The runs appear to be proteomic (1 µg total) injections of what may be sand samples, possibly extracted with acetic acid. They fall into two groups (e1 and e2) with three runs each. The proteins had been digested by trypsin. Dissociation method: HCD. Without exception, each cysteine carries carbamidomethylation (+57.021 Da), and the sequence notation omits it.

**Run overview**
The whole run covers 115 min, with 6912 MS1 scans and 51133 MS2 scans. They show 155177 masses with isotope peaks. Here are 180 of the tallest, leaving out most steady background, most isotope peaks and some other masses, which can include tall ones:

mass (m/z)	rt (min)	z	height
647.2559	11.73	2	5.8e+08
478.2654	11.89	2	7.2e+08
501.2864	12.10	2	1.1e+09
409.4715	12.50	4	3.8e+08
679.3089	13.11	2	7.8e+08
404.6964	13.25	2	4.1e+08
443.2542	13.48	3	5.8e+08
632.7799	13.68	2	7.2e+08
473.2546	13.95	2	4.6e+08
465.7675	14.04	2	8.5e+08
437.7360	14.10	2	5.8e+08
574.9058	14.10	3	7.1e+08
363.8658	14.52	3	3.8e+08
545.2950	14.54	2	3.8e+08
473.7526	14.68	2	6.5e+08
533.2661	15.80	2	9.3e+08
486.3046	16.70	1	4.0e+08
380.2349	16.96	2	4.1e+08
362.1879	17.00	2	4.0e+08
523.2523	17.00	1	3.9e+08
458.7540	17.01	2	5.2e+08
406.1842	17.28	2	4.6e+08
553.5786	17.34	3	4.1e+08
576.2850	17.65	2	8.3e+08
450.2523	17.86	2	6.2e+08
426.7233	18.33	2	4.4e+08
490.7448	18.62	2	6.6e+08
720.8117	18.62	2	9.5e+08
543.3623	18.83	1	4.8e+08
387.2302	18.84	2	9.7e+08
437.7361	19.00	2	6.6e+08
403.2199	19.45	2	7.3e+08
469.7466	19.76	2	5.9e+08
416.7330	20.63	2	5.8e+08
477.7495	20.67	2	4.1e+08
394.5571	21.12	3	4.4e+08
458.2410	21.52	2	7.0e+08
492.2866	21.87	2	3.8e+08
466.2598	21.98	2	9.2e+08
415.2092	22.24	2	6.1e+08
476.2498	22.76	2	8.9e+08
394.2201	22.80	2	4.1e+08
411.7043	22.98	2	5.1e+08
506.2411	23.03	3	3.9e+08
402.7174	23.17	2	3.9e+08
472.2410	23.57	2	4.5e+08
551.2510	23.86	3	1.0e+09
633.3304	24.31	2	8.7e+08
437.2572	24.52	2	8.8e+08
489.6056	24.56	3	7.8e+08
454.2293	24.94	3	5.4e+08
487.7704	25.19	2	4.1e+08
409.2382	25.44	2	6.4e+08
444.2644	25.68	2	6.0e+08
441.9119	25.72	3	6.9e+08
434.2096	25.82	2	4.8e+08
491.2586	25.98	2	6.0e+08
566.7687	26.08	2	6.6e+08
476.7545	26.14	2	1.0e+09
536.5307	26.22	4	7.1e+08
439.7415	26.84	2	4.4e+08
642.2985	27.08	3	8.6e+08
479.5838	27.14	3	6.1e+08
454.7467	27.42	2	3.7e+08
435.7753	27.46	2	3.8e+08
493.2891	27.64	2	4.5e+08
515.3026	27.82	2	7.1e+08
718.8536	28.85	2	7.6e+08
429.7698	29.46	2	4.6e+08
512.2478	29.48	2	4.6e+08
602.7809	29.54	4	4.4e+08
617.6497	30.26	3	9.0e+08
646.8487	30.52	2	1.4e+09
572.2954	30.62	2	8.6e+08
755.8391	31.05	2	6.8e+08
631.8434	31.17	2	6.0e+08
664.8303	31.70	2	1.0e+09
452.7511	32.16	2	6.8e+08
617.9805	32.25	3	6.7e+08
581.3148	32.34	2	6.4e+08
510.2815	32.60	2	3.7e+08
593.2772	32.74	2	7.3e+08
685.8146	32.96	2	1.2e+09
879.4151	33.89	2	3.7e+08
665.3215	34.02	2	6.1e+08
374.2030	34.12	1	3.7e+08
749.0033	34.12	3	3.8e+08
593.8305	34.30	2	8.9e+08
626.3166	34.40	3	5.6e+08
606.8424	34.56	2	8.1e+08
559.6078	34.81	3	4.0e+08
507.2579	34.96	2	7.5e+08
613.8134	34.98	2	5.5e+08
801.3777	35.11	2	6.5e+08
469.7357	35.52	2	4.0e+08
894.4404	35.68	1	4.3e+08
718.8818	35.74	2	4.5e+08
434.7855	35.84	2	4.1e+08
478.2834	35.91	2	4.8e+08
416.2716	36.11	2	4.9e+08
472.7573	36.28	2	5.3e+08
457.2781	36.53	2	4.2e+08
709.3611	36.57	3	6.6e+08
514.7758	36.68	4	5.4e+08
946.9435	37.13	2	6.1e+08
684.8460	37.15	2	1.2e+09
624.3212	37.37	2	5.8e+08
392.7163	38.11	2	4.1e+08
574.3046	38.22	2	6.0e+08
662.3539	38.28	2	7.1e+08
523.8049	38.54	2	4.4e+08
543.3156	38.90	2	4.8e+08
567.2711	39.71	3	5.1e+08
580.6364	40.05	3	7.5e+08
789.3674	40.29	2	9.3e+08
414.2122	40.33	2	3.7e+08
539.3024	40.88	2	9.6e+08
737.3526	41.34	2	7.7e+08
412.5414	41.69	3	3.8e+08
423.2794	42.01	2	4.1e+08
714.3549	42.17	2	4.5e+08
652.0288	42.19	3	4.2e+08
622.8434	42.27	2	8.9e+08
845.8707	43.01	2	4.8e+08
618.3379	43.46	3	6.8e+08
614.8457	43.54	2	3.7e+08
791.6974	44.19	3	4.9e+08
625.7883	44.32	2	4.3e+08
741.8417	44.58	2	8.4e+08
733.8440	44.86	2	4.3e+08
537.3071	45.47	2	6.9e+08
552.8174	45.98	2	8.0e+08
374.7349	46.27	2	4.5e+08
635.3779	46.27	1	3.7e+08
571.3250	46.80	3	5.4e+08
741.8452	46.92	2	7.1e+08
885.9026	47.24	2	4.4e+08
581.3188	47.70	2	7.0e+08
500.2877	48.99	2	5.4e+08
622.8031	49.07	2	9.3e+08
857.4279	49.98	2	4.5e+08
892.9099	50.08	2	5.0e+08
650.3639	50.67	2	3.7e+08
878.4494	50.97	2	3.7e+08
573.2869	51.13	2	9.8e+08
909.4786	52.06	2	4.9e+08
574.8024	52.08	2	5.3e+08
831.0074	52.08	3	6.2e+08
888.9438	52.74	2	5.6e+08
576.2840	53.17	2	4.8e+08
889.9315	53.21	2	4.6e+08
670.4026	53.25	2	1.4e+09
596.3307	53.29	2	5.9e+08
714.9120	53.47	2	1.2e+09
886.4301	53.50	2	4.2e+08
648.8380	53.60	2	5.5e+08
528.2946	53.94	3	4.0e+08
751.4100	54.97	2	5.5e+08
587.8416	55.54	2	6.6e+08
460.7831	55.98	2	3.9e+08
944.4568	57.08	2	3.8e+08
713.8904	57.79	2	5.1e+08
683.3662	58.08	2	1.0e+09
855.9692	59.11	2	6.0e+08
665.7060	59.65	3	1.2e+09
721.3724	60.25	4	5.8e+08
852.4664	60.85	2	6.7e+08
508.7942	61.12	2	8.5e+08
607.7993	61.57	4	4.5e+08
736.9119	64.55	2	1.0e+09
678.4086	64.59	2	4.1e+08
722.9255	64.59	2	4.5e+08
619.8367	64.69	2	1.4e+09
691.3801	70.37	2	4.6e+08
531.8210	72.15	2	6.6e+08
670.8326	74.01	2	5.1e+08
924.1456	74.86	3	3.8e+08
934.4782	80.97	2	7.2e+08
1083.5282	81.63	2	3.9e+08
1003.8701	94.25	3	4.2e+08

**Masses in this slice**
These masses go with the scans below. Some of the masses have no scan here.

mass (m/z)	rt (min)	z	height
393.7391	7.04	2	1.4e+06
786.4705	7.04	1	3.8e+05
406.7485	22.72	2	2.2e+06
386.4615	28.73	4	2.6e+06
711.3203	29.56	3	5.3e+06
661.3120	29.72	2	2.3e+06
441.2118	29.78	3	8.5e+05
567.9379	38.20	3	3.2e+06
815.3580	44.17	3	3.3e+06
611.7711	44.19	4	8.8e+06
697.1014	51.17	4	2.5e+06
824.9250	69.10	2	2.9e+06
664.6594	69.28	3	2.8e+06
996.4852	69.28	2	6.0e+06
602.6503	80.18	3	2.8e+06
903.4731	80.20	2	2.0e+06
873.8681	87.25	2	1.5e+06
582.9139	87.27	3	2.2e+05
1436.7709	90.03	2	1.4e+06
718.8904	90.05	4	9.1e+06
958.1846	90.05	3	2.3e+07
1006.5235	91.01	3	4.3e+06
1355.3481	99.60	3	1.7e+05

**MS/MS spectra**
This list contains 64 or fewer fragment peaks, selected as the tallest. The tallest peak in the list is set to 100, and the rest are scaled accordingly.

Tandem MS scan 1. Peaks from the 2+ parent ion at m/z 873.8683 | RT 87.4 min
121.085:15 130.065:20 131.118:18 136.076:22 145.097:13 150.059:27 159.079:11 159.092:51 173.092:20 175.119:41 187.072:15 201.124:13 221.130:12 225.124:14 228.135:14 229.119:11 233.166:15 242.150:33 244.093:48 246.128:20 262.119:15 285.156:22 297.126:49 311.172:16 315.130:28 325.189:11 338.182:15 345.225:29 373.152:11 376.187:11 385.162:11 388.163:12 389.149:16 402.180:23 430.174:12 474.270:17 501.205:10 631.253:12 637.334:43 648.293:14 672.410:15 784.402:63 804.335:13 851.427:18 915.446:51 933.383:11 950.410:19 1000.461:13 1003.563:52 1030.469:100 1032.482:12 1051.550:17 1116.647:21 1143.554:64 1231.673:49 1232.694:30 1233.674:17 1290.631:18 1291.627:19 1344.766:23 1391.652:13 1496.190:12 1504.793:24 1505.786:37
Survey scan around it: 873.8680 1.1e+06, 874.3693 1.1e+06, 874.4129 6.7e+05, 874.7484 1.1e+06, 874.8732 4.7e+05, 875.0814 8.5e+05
ID: TAFNCLNEWADQFM
Match confidence: probable
Peak annotations: 150.059 y1 +M; 297.126 y2 +F; 173.092 b2 +TA; 950.410 b8; 804.335 b7-NH3; 933.383 b8-NH3; 145.097 a2; 159.092 imm W
Further peaks fit a co-eluting peptide: LNGLNGSNETETTFIDMFYEGLR (3+, m/z 874.41): 175.119 y1; 228.135 b2; 285.156 b3; 345.225 y3; 474.270 y4; 637.334 y5; 784.402 y6; 1030.469 y8; 1143.554 y9

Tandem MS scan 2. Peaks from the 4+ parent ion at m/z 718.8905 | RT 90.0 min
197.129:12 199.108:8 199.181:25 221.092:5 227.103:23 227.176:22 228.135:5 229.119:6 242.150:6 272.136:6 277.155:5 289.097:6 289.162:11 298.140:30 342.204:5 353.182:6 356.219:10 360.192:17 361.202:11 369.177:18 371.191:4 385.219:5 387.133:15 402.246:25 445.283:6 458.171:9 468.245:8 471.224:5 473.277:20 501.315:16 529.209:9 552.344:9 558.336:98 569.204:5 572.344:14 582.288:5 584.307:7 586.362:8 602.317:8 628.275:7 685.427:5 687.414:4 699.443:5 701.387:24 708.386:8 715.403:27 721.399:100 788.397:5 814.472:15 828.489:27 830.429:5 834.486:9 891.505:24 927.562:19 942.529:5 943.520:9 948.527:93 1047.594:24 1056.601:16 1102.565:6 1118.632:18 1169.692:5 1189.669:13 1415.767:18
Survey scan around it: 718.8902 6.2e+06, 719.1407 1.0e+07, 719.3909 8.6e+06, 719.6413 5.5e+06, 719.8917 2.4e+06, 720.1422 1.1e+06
ID: LLEPVYLVEIQCPEAAVGGIYGVLNR
Match confidence: confident
Peak annotations: 289.162 y2 +NR; 402.246 y3 +L; 501.315 y4 +V; 558.336 y5 +G; 721.399 y6 +Y; 361.202 y6 2+; 834.486 y7 +I; 891.505 y8 +G; 948.527 y9 +G; 1047.594 y10 +V; 1118.632 y11 +A; 1189.669 y12 +A; 1415.767 y14 +PE; 708.386 y14 2+; 788.397 y15 2+ +C; 227.176 b2 +LL; 356.219 b3 +E; 552.344 b5 +PV; 715.403 b6 +Y; 828.489 b7 +L; 927.562 b8 +V; 1056.601 b9 +E; 1169.692 b10 +I; 272.136 y2-NH3; 385.219 y3-NH3; 199.181 a2; 197.129 int. PV; 199.108 int. EP-CO; 221.092 int. YG; 227.103 int. EP; 228.135 int. LN; 229.119 int. VE; 242.150 int. IQ; 277.155 int. YL; 289.097 int. QC; 298.140 int. PEA; 342.204 int. LVE; 353.182 int. EIQ-H2O; 360.192 int. PVY; 369.177 int. PEAA; 371.191 int. EIQ; 387.133 int. CPE; 458.171 int. CPEA; 468.245 int. PEAAV; 473.277 int. PVYL; 572.344 int. PVYLV; 701.387 int. PVYLVE

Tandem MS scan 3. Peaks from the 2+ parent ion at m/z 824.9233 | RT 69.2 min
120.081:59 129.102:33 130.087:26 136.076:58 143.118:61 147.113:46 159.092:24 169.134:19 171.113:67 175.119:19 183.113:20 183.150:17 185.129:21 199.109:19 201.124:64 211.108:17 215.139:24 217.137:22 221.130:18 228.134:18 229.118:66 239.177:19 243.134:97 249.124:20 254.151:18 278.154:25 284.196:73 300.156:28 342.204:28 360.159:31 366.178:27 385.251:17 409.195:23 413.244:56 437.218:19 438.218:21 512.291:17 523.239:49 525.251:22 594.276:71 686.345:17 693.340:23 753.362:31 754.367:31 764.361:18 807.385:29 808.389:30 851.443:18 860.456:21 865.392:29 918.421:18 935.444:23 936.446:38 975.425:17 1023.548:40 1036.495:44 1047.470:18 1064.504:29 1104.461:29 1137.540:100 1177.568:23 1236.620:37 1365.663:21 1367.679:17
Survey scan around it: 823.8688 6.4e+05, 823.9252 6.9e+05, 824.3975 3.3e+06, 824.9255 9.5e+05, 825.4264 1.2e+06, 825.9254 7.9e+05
ID: GLLEVTTQNVANMMK
Match confidence: confident
Peak annotations: 147.113 y1 +K; 278.154 y2 +M; 409.195 y3 +M; 523.239 y4 +N; 594.276 y5 +A; 693.340 y6 +V; 807.385 y7 +N; 935.444 y8 +Q; 1036.495 y9 +T; 1137.540 y10 +T; 1236.620 y11 +V; 1365.663 y12 +E; 171.113 b2 +GL; 284.196 b3 +L; 413.244 b4 +E; 129.102 y1-H2O; 130.087 y1-NH3; 918.421 y8-NH3; 143.118 a2; 342.204 int. LEV; 808.389 y7 M+1

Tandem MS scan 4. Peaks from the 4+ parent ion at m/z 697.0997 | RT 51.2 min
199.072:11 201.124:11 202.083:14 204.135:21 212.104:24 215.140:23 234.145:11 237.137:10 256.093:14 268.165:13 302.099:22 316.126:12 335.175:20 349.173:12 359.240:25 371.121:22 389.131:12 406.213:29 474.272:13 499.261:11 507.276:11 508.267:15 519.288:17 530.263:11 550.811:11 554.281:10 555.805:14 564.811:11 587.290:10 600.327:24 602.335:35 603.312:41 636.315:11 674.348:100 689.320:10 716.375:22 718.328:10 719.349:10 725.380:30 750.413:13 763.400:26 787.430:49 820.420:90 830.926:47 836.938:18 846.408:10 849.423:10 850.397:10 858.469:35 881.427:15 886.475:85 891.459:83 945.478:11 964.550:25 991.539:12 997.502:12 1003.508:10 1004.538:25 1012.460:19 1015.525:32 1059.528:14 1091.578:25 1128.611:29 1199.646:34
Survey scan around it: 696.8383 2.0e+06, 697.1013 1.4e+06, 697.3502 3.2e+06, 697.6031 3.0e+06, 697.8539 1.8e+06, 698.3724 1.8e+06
ID: GSEGNVHVTMLPNPSHLEAVNPVAMGK
Match confidence: confident
Peak annotations: 204.135 y2 +GK; 335.175 y3 +M; 406.213 y4 +A; 602.335 y6 +PV; 716.375 y7 +N; 886.475 y9 +AV; 1015.525 y10 +E; 508.267 y10 2+; 1128.611 y11 +L; 564.811 y11 2+; 725.380 y14 2+ +PSH; 830.926 y16 2+ +PN; 554.281 y16 3+; 1003.508 y19 2+ +TML; 881.427 b9; 1012.460 b10 +M; 997.502 y10-H2O; 499.261 y10-H2O 2+; 555.805 y11-H2O 2+; 256.093 b3-H2O; 268.165 int. PVA

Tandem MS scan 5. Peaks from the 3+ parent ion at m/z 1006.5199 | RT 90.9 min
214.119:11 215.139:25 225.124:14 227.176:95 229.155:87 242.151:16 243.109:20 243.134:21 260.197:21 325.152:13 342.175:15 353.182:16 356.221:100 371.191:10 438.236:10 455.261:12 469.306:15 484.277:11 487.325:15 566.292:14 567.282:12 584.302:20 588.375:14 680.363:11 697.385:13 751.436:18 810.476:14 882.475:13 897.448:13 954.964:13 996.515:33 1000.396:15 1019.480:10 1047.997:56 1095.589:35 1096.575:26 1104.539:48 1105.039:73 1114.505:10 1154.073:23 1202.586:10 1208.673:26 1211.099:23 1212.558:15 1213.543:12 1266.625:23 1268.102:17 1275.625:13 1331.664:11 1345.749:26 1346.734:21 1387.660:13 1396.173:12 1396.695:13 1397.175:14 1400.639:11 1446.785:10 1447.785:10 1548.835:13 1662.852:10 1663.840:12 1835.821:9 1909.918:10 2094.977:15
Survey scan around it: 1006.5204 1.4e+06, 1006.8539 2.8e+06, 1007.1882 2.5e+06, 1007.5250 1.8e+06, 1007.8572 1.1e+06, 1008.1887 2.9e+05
ID: LIEIQNVLGEDMDTTHLVNMYTNLLK
Match confidence: confident
Peak annotations: 260.197 y2 +LK; 487.325 y4 +NL; 588.375 y5 +T; 751.436 y6 +Y; 882.475 y7 +M; 996.515 y8 +N; 1095.589 y9 +V; 1208.673 y10 +L; 1446.785 y12 +TH; 1662.852 y14 +DT; 897.448 y15 2+ +M; 954.964 y16 2+ +D; 1019.480 y17 2+ +E; 2094.977 y18 +G; 1047.997 y18 2+; 1104.539 y19 2+ +L; 1154.073 y20 2+ +V; 1211.099 y21 2+ +N; 1331.664 y23 2+ +IQ; 1396.173 y24 2+ +E; 227.176 b2 +LI; 356.221 b3 +E; 469.306 b4 +I; 810.476 b7 +QNV; 1202.586 y21-NH3 2+; 1266.625 y22-NH3 2+; 1387.660 y24-NH3 2+; 214.119 int. NV; 215.139 int. IE-CO; 225.124 int. IE-H2O; 242.151 int. IQ; 243.109 int. QN; 243.134 int. IE; 342.175 int. QNV; 353.182 int. EIQ-H2O; 371.191 int. EIQ; 455.261 int. IQNV; 484.277 int. IEIQ; 1105.039 y19 2+ M+1; 1447.785 y12 M+1

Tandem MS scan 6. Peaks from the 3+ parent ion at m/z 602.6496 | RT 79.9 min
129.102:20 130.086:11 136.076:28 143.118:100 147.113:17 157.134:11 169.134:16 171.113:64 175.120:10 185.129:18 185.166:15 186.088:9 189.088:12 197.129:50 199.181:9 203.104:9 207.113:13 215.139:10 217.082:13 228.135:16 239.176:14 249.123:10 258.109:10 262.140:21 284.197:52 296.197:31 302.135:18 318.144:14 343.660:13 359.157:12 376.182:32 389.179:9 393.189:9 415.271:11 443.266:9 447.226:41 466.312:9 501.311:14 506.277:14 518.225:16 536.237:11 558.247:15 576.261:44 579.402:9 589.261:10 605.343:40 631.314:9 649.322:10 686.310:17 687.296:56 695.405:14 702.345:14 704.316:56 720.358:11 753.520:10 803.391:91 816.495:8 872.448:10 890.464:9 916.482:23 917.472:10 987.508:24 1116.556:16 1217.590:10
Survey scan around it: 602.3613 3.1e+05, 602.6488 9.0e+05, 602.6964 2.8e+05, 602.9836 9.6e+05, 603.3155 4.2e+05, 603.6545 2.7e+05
ID: GILASFTEAIVQEANDK
Match confidence: confident
Peak annotations: 147.113 y1 +K; 262.140 y2 +D; 376.182 y3 +N; 447.226 y4 +A; 576.261 y5 +E; 704.316 y6 +Q; 803.391 y7 +V; 916.482 y8 +I; 987.508 y9 +A; 1116.556 y10 +E; 1217.590 y11 +T; 171.113 b2 +GI; 284.197 b3 +L; 890.464 b9; 129.102 y1-H2O; 130.086 y1-NH3; 359.157 y3-NH3; 558.247 y5-H2O; 686.310 y6-H2O; 687.296 y6-NH3; 343.660 y6-H2O 2+; 393.189 y7-H2O 2+; 872.448 b9-H2O; 143.118 a2; 157.134 int. LA-CO; 185.129 int. LA; 186.088 int. AN; 228.135 int. VQ; 249.123 int. FT; 258.109 int. QE; 302.135 int. TEA

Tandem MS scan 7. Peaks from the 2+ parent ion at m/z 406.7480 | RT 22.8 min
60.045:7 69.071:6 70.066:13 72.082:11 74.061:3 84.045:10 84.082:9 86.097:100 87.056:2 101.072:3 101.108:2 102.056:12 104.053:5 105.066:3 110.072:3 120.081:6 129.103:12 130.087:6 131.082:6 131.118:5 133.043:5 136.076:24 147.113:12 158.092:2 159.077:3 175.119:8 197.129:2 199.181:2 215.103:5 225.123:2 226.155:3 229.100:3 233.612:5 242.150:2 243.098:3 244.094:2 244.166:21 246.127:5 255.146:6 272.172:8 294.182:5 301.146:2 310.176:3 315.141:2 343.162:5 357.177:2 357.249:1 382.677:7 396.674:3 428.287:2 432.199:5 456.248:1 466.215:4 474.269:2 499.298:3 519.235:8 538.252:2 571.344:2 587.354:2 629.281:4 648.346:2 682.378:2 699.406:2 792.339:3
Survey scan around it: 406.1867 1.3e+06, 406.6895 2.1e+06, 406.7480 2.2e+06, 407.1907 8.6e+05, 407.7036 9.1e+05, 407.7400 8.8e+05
ID: IQDVIPK
Match confidence: confident
Peak annotations: 147.113 y1 +K; 244.166 y2 +P; 357.249 y3 +I; 571.344 y5 +DV; 699.406 y6 +Q; 242.150 b2 +IQ; 357.177 b3 +D; 456.248 b4 +V; 129.103 y1-H2O; 130.087 y1-NH3; 226.155 y2-H2O; 682.378 y6-NH3; 225.123 b2-NH3; 215.103 int. DV; 244.094 int. QD; 343.162 int. QDV; 70.066 imm P; 72.082 imm V; 84.045 imm Q-NH3; 84.082 imm K-NH3; 86.097 imm L/I; 101.072 imm Q; 101.108 imm K
Further peaks fit a co-eluting peptide: HRGDYYAEISCPR (4+, m/z 406.69): 175.119 y1; 272.172 y2; 466.215 b4; 519.235 y4; 629.281 b5; 792.339 b6

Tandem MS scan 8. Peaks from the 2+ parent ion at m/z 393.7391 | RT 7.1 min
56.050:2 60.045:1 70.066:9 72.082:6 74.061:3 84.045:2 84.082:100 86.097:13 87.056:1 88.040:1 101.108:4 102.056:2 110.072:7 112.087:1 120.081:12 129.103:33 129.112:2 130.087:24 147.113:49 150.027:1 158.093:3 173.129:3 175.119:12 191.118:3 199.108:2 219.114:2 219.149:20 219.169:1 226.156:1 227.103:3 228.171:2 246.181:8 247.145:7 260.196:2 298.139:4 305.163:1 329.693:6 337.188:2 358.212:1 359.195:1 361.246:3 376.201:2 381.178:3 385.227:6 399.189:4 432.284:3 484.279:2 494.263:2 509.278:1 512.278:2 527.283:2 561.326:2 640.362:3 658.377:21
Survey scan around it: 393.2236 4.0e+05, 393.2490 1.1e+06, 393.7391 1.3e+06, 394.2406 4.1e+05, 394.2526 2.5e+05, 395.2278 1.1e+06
ID: KPEATLK
Match confidence: confident
Peak annotations: 147.113 y1 +K; 260.196 y2 +L; 361.246 y3 +T; 432.284 y4 +A; 561.326 y5 +E; 658.377 y6 +P; 329.693 y6 2+; 226.156 b2 +KP; 527.283 b5 +EAT; 640.362 b6 +L; 129.103 y1-H2O; 130.087 y1-NH3; 337.188 b3-H2O; 509.278 b5-H2O; 101.108 a1; 385.227 prec-NH3 2+; 298.139 int. PEA; 399.189 int. PEAT; 70.066 imm P; 74.061 imm T; 84.045 imm E-H2O; 84.082 imm K-NH3; 86.097 imm L/I; 102.056 imm E

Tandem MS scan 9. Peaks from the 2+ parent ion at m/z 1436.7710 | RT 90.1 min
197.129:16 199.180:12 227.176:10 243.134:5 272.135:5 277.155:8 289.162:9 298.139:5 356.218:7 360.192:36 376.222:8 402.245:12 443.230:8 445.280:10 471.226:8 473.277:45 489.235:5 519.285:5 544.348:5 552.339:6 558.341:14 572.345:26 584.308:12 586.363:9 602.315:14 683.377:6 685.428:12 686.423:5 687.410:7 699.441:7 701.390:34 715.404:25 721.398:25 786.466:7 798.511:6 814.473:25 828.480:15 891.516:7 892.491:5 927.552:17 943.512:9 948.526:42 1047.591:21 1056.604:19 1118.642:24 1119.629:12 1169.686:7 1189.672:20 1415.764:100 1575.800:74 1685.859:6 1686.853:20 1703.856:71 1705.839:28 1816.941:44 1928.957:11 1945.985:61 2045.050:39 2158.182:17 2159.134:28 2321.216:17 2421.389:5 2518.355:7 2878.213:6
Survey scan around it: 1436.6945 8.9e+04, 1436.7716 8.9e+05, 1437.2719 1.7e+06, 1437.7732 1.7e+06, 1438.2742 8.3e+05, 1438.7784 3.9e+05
Same neutral mass as scan 2, at another charge and at about the same time. Shared peaks include that scan's y5, y6, y8, y9, y10, y11, y12 and y14.
ID: LLEPVYLVEIQCPEAAVGGIYGVLNR
Match confidence: confident
Peak annotations: 289.162 y2 +NR; 402.245 y3 +L; 558.341 y5 +GV; 721.398 y6 +Y; 891.516 y8 +GI; 948.526 y9 +G; 1047.591 y10 +V; 1118.642 y11 +A; 1189.672 y12 +A; 1415.764 y14 +PE; 1575.800 y15 +C; 1703.856 y16 +Q; 1816.941 y17 +I; 1945.985 y18 +E; 2045.050 y19 +V; 2321.216 y21 +YL; 227.176 b2 +LL; 356.218 b3 +E; 552.339 b5 +PV; 715.404 b6 +Y; 828.480 b7 +L; 927.552 b8 +V; 1056.604 b9 +E; 1169.686 b10 +I; 272.135 y2-NH3; 1685.859 y16-H2O; 1928.957 y18-NH3; 199.180 a2; 687.410 a6; 197.129 int. PV; 243.134 int. LE; 277.155 int. YL; 298.139 int. PEA; 360.192 int. PVY; 376.222 int. VYL; 473.277 int. PVYL; 489.235 int. EPVY; 572.345 int. PVYLV; 701.390 int. PVYLVE

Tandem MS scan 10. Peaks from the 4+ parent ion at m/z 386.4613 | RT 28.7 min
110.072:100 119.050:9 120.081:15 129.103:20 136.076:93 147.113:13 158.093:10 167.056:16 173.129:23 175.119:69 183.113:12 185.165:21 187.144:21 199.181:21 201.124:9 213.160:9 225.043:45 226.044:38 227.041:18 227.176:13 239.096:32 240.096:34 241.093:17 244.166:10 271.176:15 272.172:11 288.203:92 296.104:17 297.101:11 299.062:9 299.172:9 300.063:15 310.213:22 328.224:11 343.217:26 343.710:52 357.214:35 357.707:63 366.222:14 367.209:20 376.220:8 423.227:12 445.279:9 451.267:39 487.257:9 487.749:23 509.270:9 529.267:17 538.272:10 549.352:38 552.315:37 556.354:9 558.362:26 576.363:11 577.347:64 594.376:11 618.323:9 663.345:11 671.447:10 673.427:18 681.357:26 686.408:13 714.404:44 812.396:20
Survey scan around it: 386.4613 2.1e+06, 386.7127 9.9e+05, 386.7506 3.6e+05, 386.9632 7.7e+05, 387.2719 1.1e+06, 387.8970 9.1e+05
ID: QVRPIHMETYIR
Match confidence: confident
Peak annotations: 175.119 y1 +R; 288.203 y2 +I; 451.267 y3 +Y; 552.315 y4 +T; 681.357 y5 +E; 812.396 y6 +M; 594.376 b5; 366.222 b6 2+ +H; 158.093 y1-NH3; 271.176 y2-NH3; 663.345 y5-H2O; 367.209 b3-NH3; 576.363 b5-H2O; 577.347 b5-NH3; 714.404 b6-NH3; 357.214 b6-H2O 2+; 357.707 b6-NH3 2+; 423.227 b7-NH3 2+; 487.257 b8-H2O 2+; 487.749 b8-NH3 2+; 538.272 b9-NH3 2+; 110.072 imm H; 136.076 imm Y

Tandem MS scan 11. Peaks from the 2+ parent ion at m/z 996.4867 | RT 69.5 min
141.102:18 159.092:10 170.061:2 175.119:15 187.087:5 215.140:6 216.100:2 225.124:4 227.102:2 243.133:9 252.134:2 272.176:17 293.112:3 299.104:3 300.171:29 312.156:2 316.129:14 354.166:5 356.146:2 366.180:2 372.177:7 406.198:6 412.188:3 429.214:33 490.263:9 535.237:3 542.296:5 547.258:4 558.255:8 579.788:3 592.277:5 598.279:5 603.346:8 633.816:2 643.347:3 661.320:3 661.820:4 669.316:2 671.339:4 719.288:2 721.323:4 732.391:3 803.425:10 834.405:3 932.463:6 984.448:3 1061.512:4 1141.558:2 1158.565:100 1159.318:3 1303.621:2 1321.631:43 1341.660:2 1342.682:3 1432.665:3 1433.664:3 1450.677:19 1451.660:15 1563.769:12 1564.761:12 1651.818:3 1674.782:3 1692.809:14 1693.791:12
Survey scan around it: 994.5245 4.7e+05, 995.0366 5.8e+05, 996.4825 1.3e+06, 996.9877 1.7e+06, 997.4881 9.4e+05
ID: IWELEYPEEAEISLDR
Match confidence: confident
Peak annotations: 175.119 y1 +R; 490.263 y4 +SLD; 603.346 y5 +I; 732.391 y6 +E; 803.425 y7 +A; 932.463 y8 +E; 1061.512 y9 +E; 1158.565 y10 +P; 579.788 y10 2+; 1321.631 y11 +Y; 661.320 y11 2+; 1450.677 y12 +E; 1563.769 y13 +L; 1692.809 y14 +E; 300.171 b2 +IW; 429.214 b3 +E; 542.296 b4 +L; 671.339 b5 +E; 834.405 b6 +Y; 1303.621 y11-H2O; 1432.665 y12-H2O; 1433.664 y12-NH3; 1674.782 y14-H2O; 272.176 a2; 643.347 a5; 215.140 int. EL-CO; 225.124 int. EL-H2O; 227.102 int. PE; 243.133 int. EL; 293.112 int. EY; 316.129 int. WE; 354.166 int. ELE-H2O; 356.146 int. PEE; 372.177 int. ELE; 406.198 int. LEY; 535.237 int. ELEY; 558.255 int. WELE; 159.092 imm W; 661.820 y11 2+ M+1; 1564.761 y13 M+1

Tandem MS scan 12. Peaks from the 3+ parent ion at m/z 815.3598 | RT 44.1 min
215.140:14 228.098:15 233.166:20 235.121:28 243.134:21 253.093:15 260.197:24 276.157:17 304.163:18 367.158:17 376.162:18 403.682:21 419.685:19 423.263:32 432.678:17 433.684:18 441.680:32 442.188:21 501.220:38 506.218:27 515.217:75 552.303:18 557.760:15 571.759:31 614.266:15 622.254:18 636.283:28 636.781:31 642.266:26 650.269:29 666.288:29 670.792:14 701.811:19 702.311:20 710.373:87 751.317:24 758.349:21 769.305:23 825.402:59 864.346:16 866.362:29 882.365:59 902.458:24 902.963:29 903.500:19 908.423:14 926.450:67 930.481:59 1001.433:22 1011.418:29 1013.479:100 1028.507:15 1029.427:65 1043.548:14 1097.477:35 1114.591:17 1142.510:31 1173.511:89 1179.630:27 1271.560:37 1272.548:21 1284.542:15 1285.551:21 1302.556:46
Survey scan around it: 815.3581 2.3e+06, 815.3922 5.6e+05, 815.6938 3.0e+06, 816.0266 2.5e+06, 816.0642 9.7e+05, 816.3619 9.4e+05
ID: YPHDHTMFLECSTDGTEYIK
Match confidence: confident
Peak annotations: 260.197 y2 +IK; 423.263 y3 +Y; 552.303 y4 +E; 710.373 y6 +GT; 825.402 y7 +D; 926.450 y8 +T; 1013.479 y9 +S; 1173.511 y10 +C; 1302.556 y11 +E; 650.269 b5; 751.317 b6 +T; 376.162 b6 2+; 882.365 b7 +M; 441.680 b7 2+; 1029.427 b8 +F; 515.217 b8 2+; 1142.510 b9 +L; 571.759 b9 2+; 1271.560 b10 +E; 636.283 b10 2+; 1284.542 y11-H2O; 367.158 b6-H2O 2+; 864.346 b7-H2O; 432.678 b7-H2O 2+; 1001.433 a8; 215.140 int. LE-CO; 235.121 int. PH; 243.134 int. LE; 253.093 int. HD; 636.781 b10 2+ M+1; 1285.551 y11-H2O M+1

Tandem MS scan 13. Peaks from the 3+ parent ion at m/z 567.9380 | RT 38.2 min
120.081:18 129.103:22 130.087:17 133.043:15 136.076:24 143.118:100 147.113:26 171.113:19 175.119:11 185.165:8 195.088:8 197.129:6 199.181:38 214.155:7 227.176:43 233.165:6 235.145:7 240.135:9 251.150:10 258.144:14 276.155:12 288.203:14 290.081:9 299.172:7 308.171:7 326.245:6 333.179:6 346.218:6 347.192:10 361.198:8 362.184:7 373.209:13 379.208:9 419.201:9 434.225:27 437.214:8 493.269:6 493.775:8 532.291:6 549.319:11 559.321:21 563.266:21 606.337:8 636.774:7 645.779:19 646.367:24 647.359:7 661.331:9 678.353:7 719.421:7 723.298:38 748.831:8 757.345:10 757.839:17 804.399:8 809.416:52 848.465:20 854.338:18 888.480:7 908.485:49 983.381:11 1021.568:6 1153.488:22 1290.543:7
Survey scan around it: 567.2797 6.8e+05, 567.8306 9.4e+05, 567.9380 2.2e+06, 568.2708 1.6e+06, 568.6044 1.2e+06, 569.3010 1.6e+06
ID: GIQLHGLEMCESAEK
Match confidence: confident
Peak annotations: 147.113 y1 +K; 276.155 y2 +E; 347.192 y3 +A; 434.225 y4 +S; 563.266 y5 +E; 723.298 y6 +C; 854.338 y7 +M; 983.381 y8 +E; 1153.488 y10 +GL; 1290.543 y11 +H; 645.779 y11 2+; 171.113 b2 +GI; 299.172 b3 +Q; 549.319 b5 +LH; 606.337 b6 +G; 719.421 b7 +L; 848.465 b8 +E; 129.103 y1-H2O; 130.087 y1-NH3; 258.144 y2-H2O; 636.774 y11-H2O 2+; 757.345 y13-H2O 2+; 757.839 y13-NH3 2+; 532.291 b5-NH3; 143.118 a2; 195.088 int. HG; 251.150 int. LH; 290.081 int. CE; 308.171 int. LHG; 379.208 int. QLH; 437.214 int. HGLE; 133.043 imm C(cam)

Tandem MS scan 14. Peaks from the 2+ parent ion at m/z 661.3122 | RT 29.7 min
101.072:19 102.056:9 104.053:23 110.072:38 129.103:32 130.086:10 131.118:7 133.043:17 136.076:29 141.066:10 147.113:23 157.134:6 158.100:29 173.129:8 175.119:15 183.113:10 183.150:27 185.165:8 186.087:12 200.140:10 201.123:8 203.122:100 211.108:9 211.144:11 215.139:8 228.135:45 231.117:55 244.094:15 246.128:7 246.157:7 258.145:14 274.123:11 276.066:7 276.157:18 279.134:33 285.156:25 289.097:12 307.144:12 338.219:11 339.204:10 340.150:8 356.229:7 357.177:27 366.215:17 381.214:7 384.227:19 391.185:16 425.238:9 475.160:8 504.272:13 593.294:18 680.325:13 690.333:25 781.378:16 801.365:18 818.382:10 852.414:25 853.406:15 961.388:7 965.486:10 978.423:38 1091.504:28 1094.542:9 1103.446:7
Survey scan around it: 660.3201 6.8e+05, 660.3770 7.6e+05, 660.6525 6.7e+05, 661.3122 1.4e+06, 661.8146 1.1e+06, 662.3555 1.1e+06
ID: MVICQGEIDEK
Match confidence: confident
Peak annotations: 147.113 y1 +K; 276.157 y2 +E; 391.185 y3 +D; 504.272 y4 +I; 690.333 y6 +GE; 818.382 y7 +Q; 978.423 y8 +C; 1091.504 y9 +I; 231.117 b2 +MV; 129.103 y1-H2O; 130.086 y1-NH3; 258.145 y2-H2O; 801.365 y7-NH3; 961.388 y8-NH3; 203.122 a2; 475.160 int. CQGE; 101.072 imm Q; 102.056 imm E; 104.053 imm M; 133.043 imm C(cam)

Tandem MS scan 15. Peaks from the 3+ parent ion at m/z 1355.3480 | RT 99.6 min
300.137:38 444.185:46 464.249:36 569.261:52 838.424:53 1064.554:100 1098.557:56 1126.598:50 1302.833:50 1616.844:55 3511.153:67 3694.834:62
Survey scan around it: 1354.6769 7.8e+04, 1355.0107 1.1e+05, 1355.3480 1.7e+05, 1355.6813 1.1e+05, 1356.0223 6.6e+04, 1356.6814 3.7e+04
ID: ERDPATVDTLFLDNAEDGQIGGLTDQLINLEMLSMVK isolated at M+2
Match confidence: possible
Peak annotations: 464.249 y4; 1064.554 y9; 569.261 b5; 1098.557 b10; 1616.844 y14-H2O

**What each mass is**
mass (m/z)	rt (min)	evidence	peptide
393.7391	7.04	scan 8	KPEATLK
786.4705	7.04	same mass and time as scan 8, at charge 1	KPEATLK
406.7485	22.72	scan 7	IQDVIPK
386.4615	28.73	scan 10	QVRPIHMETYIR
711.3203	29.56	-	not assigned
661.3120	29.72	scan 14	MVICQGEIDEK
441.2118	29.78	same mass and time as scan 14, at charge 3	MVICQGEIDEK
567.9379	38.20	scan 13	GIQLHGLEMCESAEK
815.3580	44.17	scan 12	YPHDHTMFLECSTDGTEYIK
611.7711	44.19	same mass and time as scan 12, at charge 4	YPHDHTMFLECSTDGTEYIK
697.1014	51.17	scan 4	GSEGNVHVTMLPNPSHLEAVNPVAMGK
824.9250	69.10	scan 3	GLLEVTTQNVANMMK
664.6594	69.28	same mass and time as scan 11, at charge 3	IWELEYPEEAEISLDR
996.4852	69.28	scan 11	IWELEYPEEAEISLDR
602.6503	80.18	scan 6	GILASFTEAIVQEANDK
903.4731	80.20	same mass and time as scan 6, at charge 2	GILASFTEAIVQEANDK
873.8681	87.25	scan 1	TAFNCLNEWADQFM
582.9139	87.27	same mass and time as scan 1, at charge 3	TAFNCLNEWADQFM
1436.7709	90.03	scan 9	LLEPVYLVEIQCPEAAVGGIYGVLNR
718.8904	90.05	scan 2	LLEPVYLVEIQCPEAAVGGIYGVLNR
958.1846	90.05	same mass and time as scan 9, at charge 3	LLEPVYLVEIQCPEAAVGGIYGVLNR
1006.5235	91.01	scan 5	LIEIQNVLGEDMDTTHLVNMYTNLLK
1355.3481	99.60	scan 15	ERDPATVDTLFLDNAEDGQIGGLTDQLINLEMLSMVK isolated at M+2 (uncertain)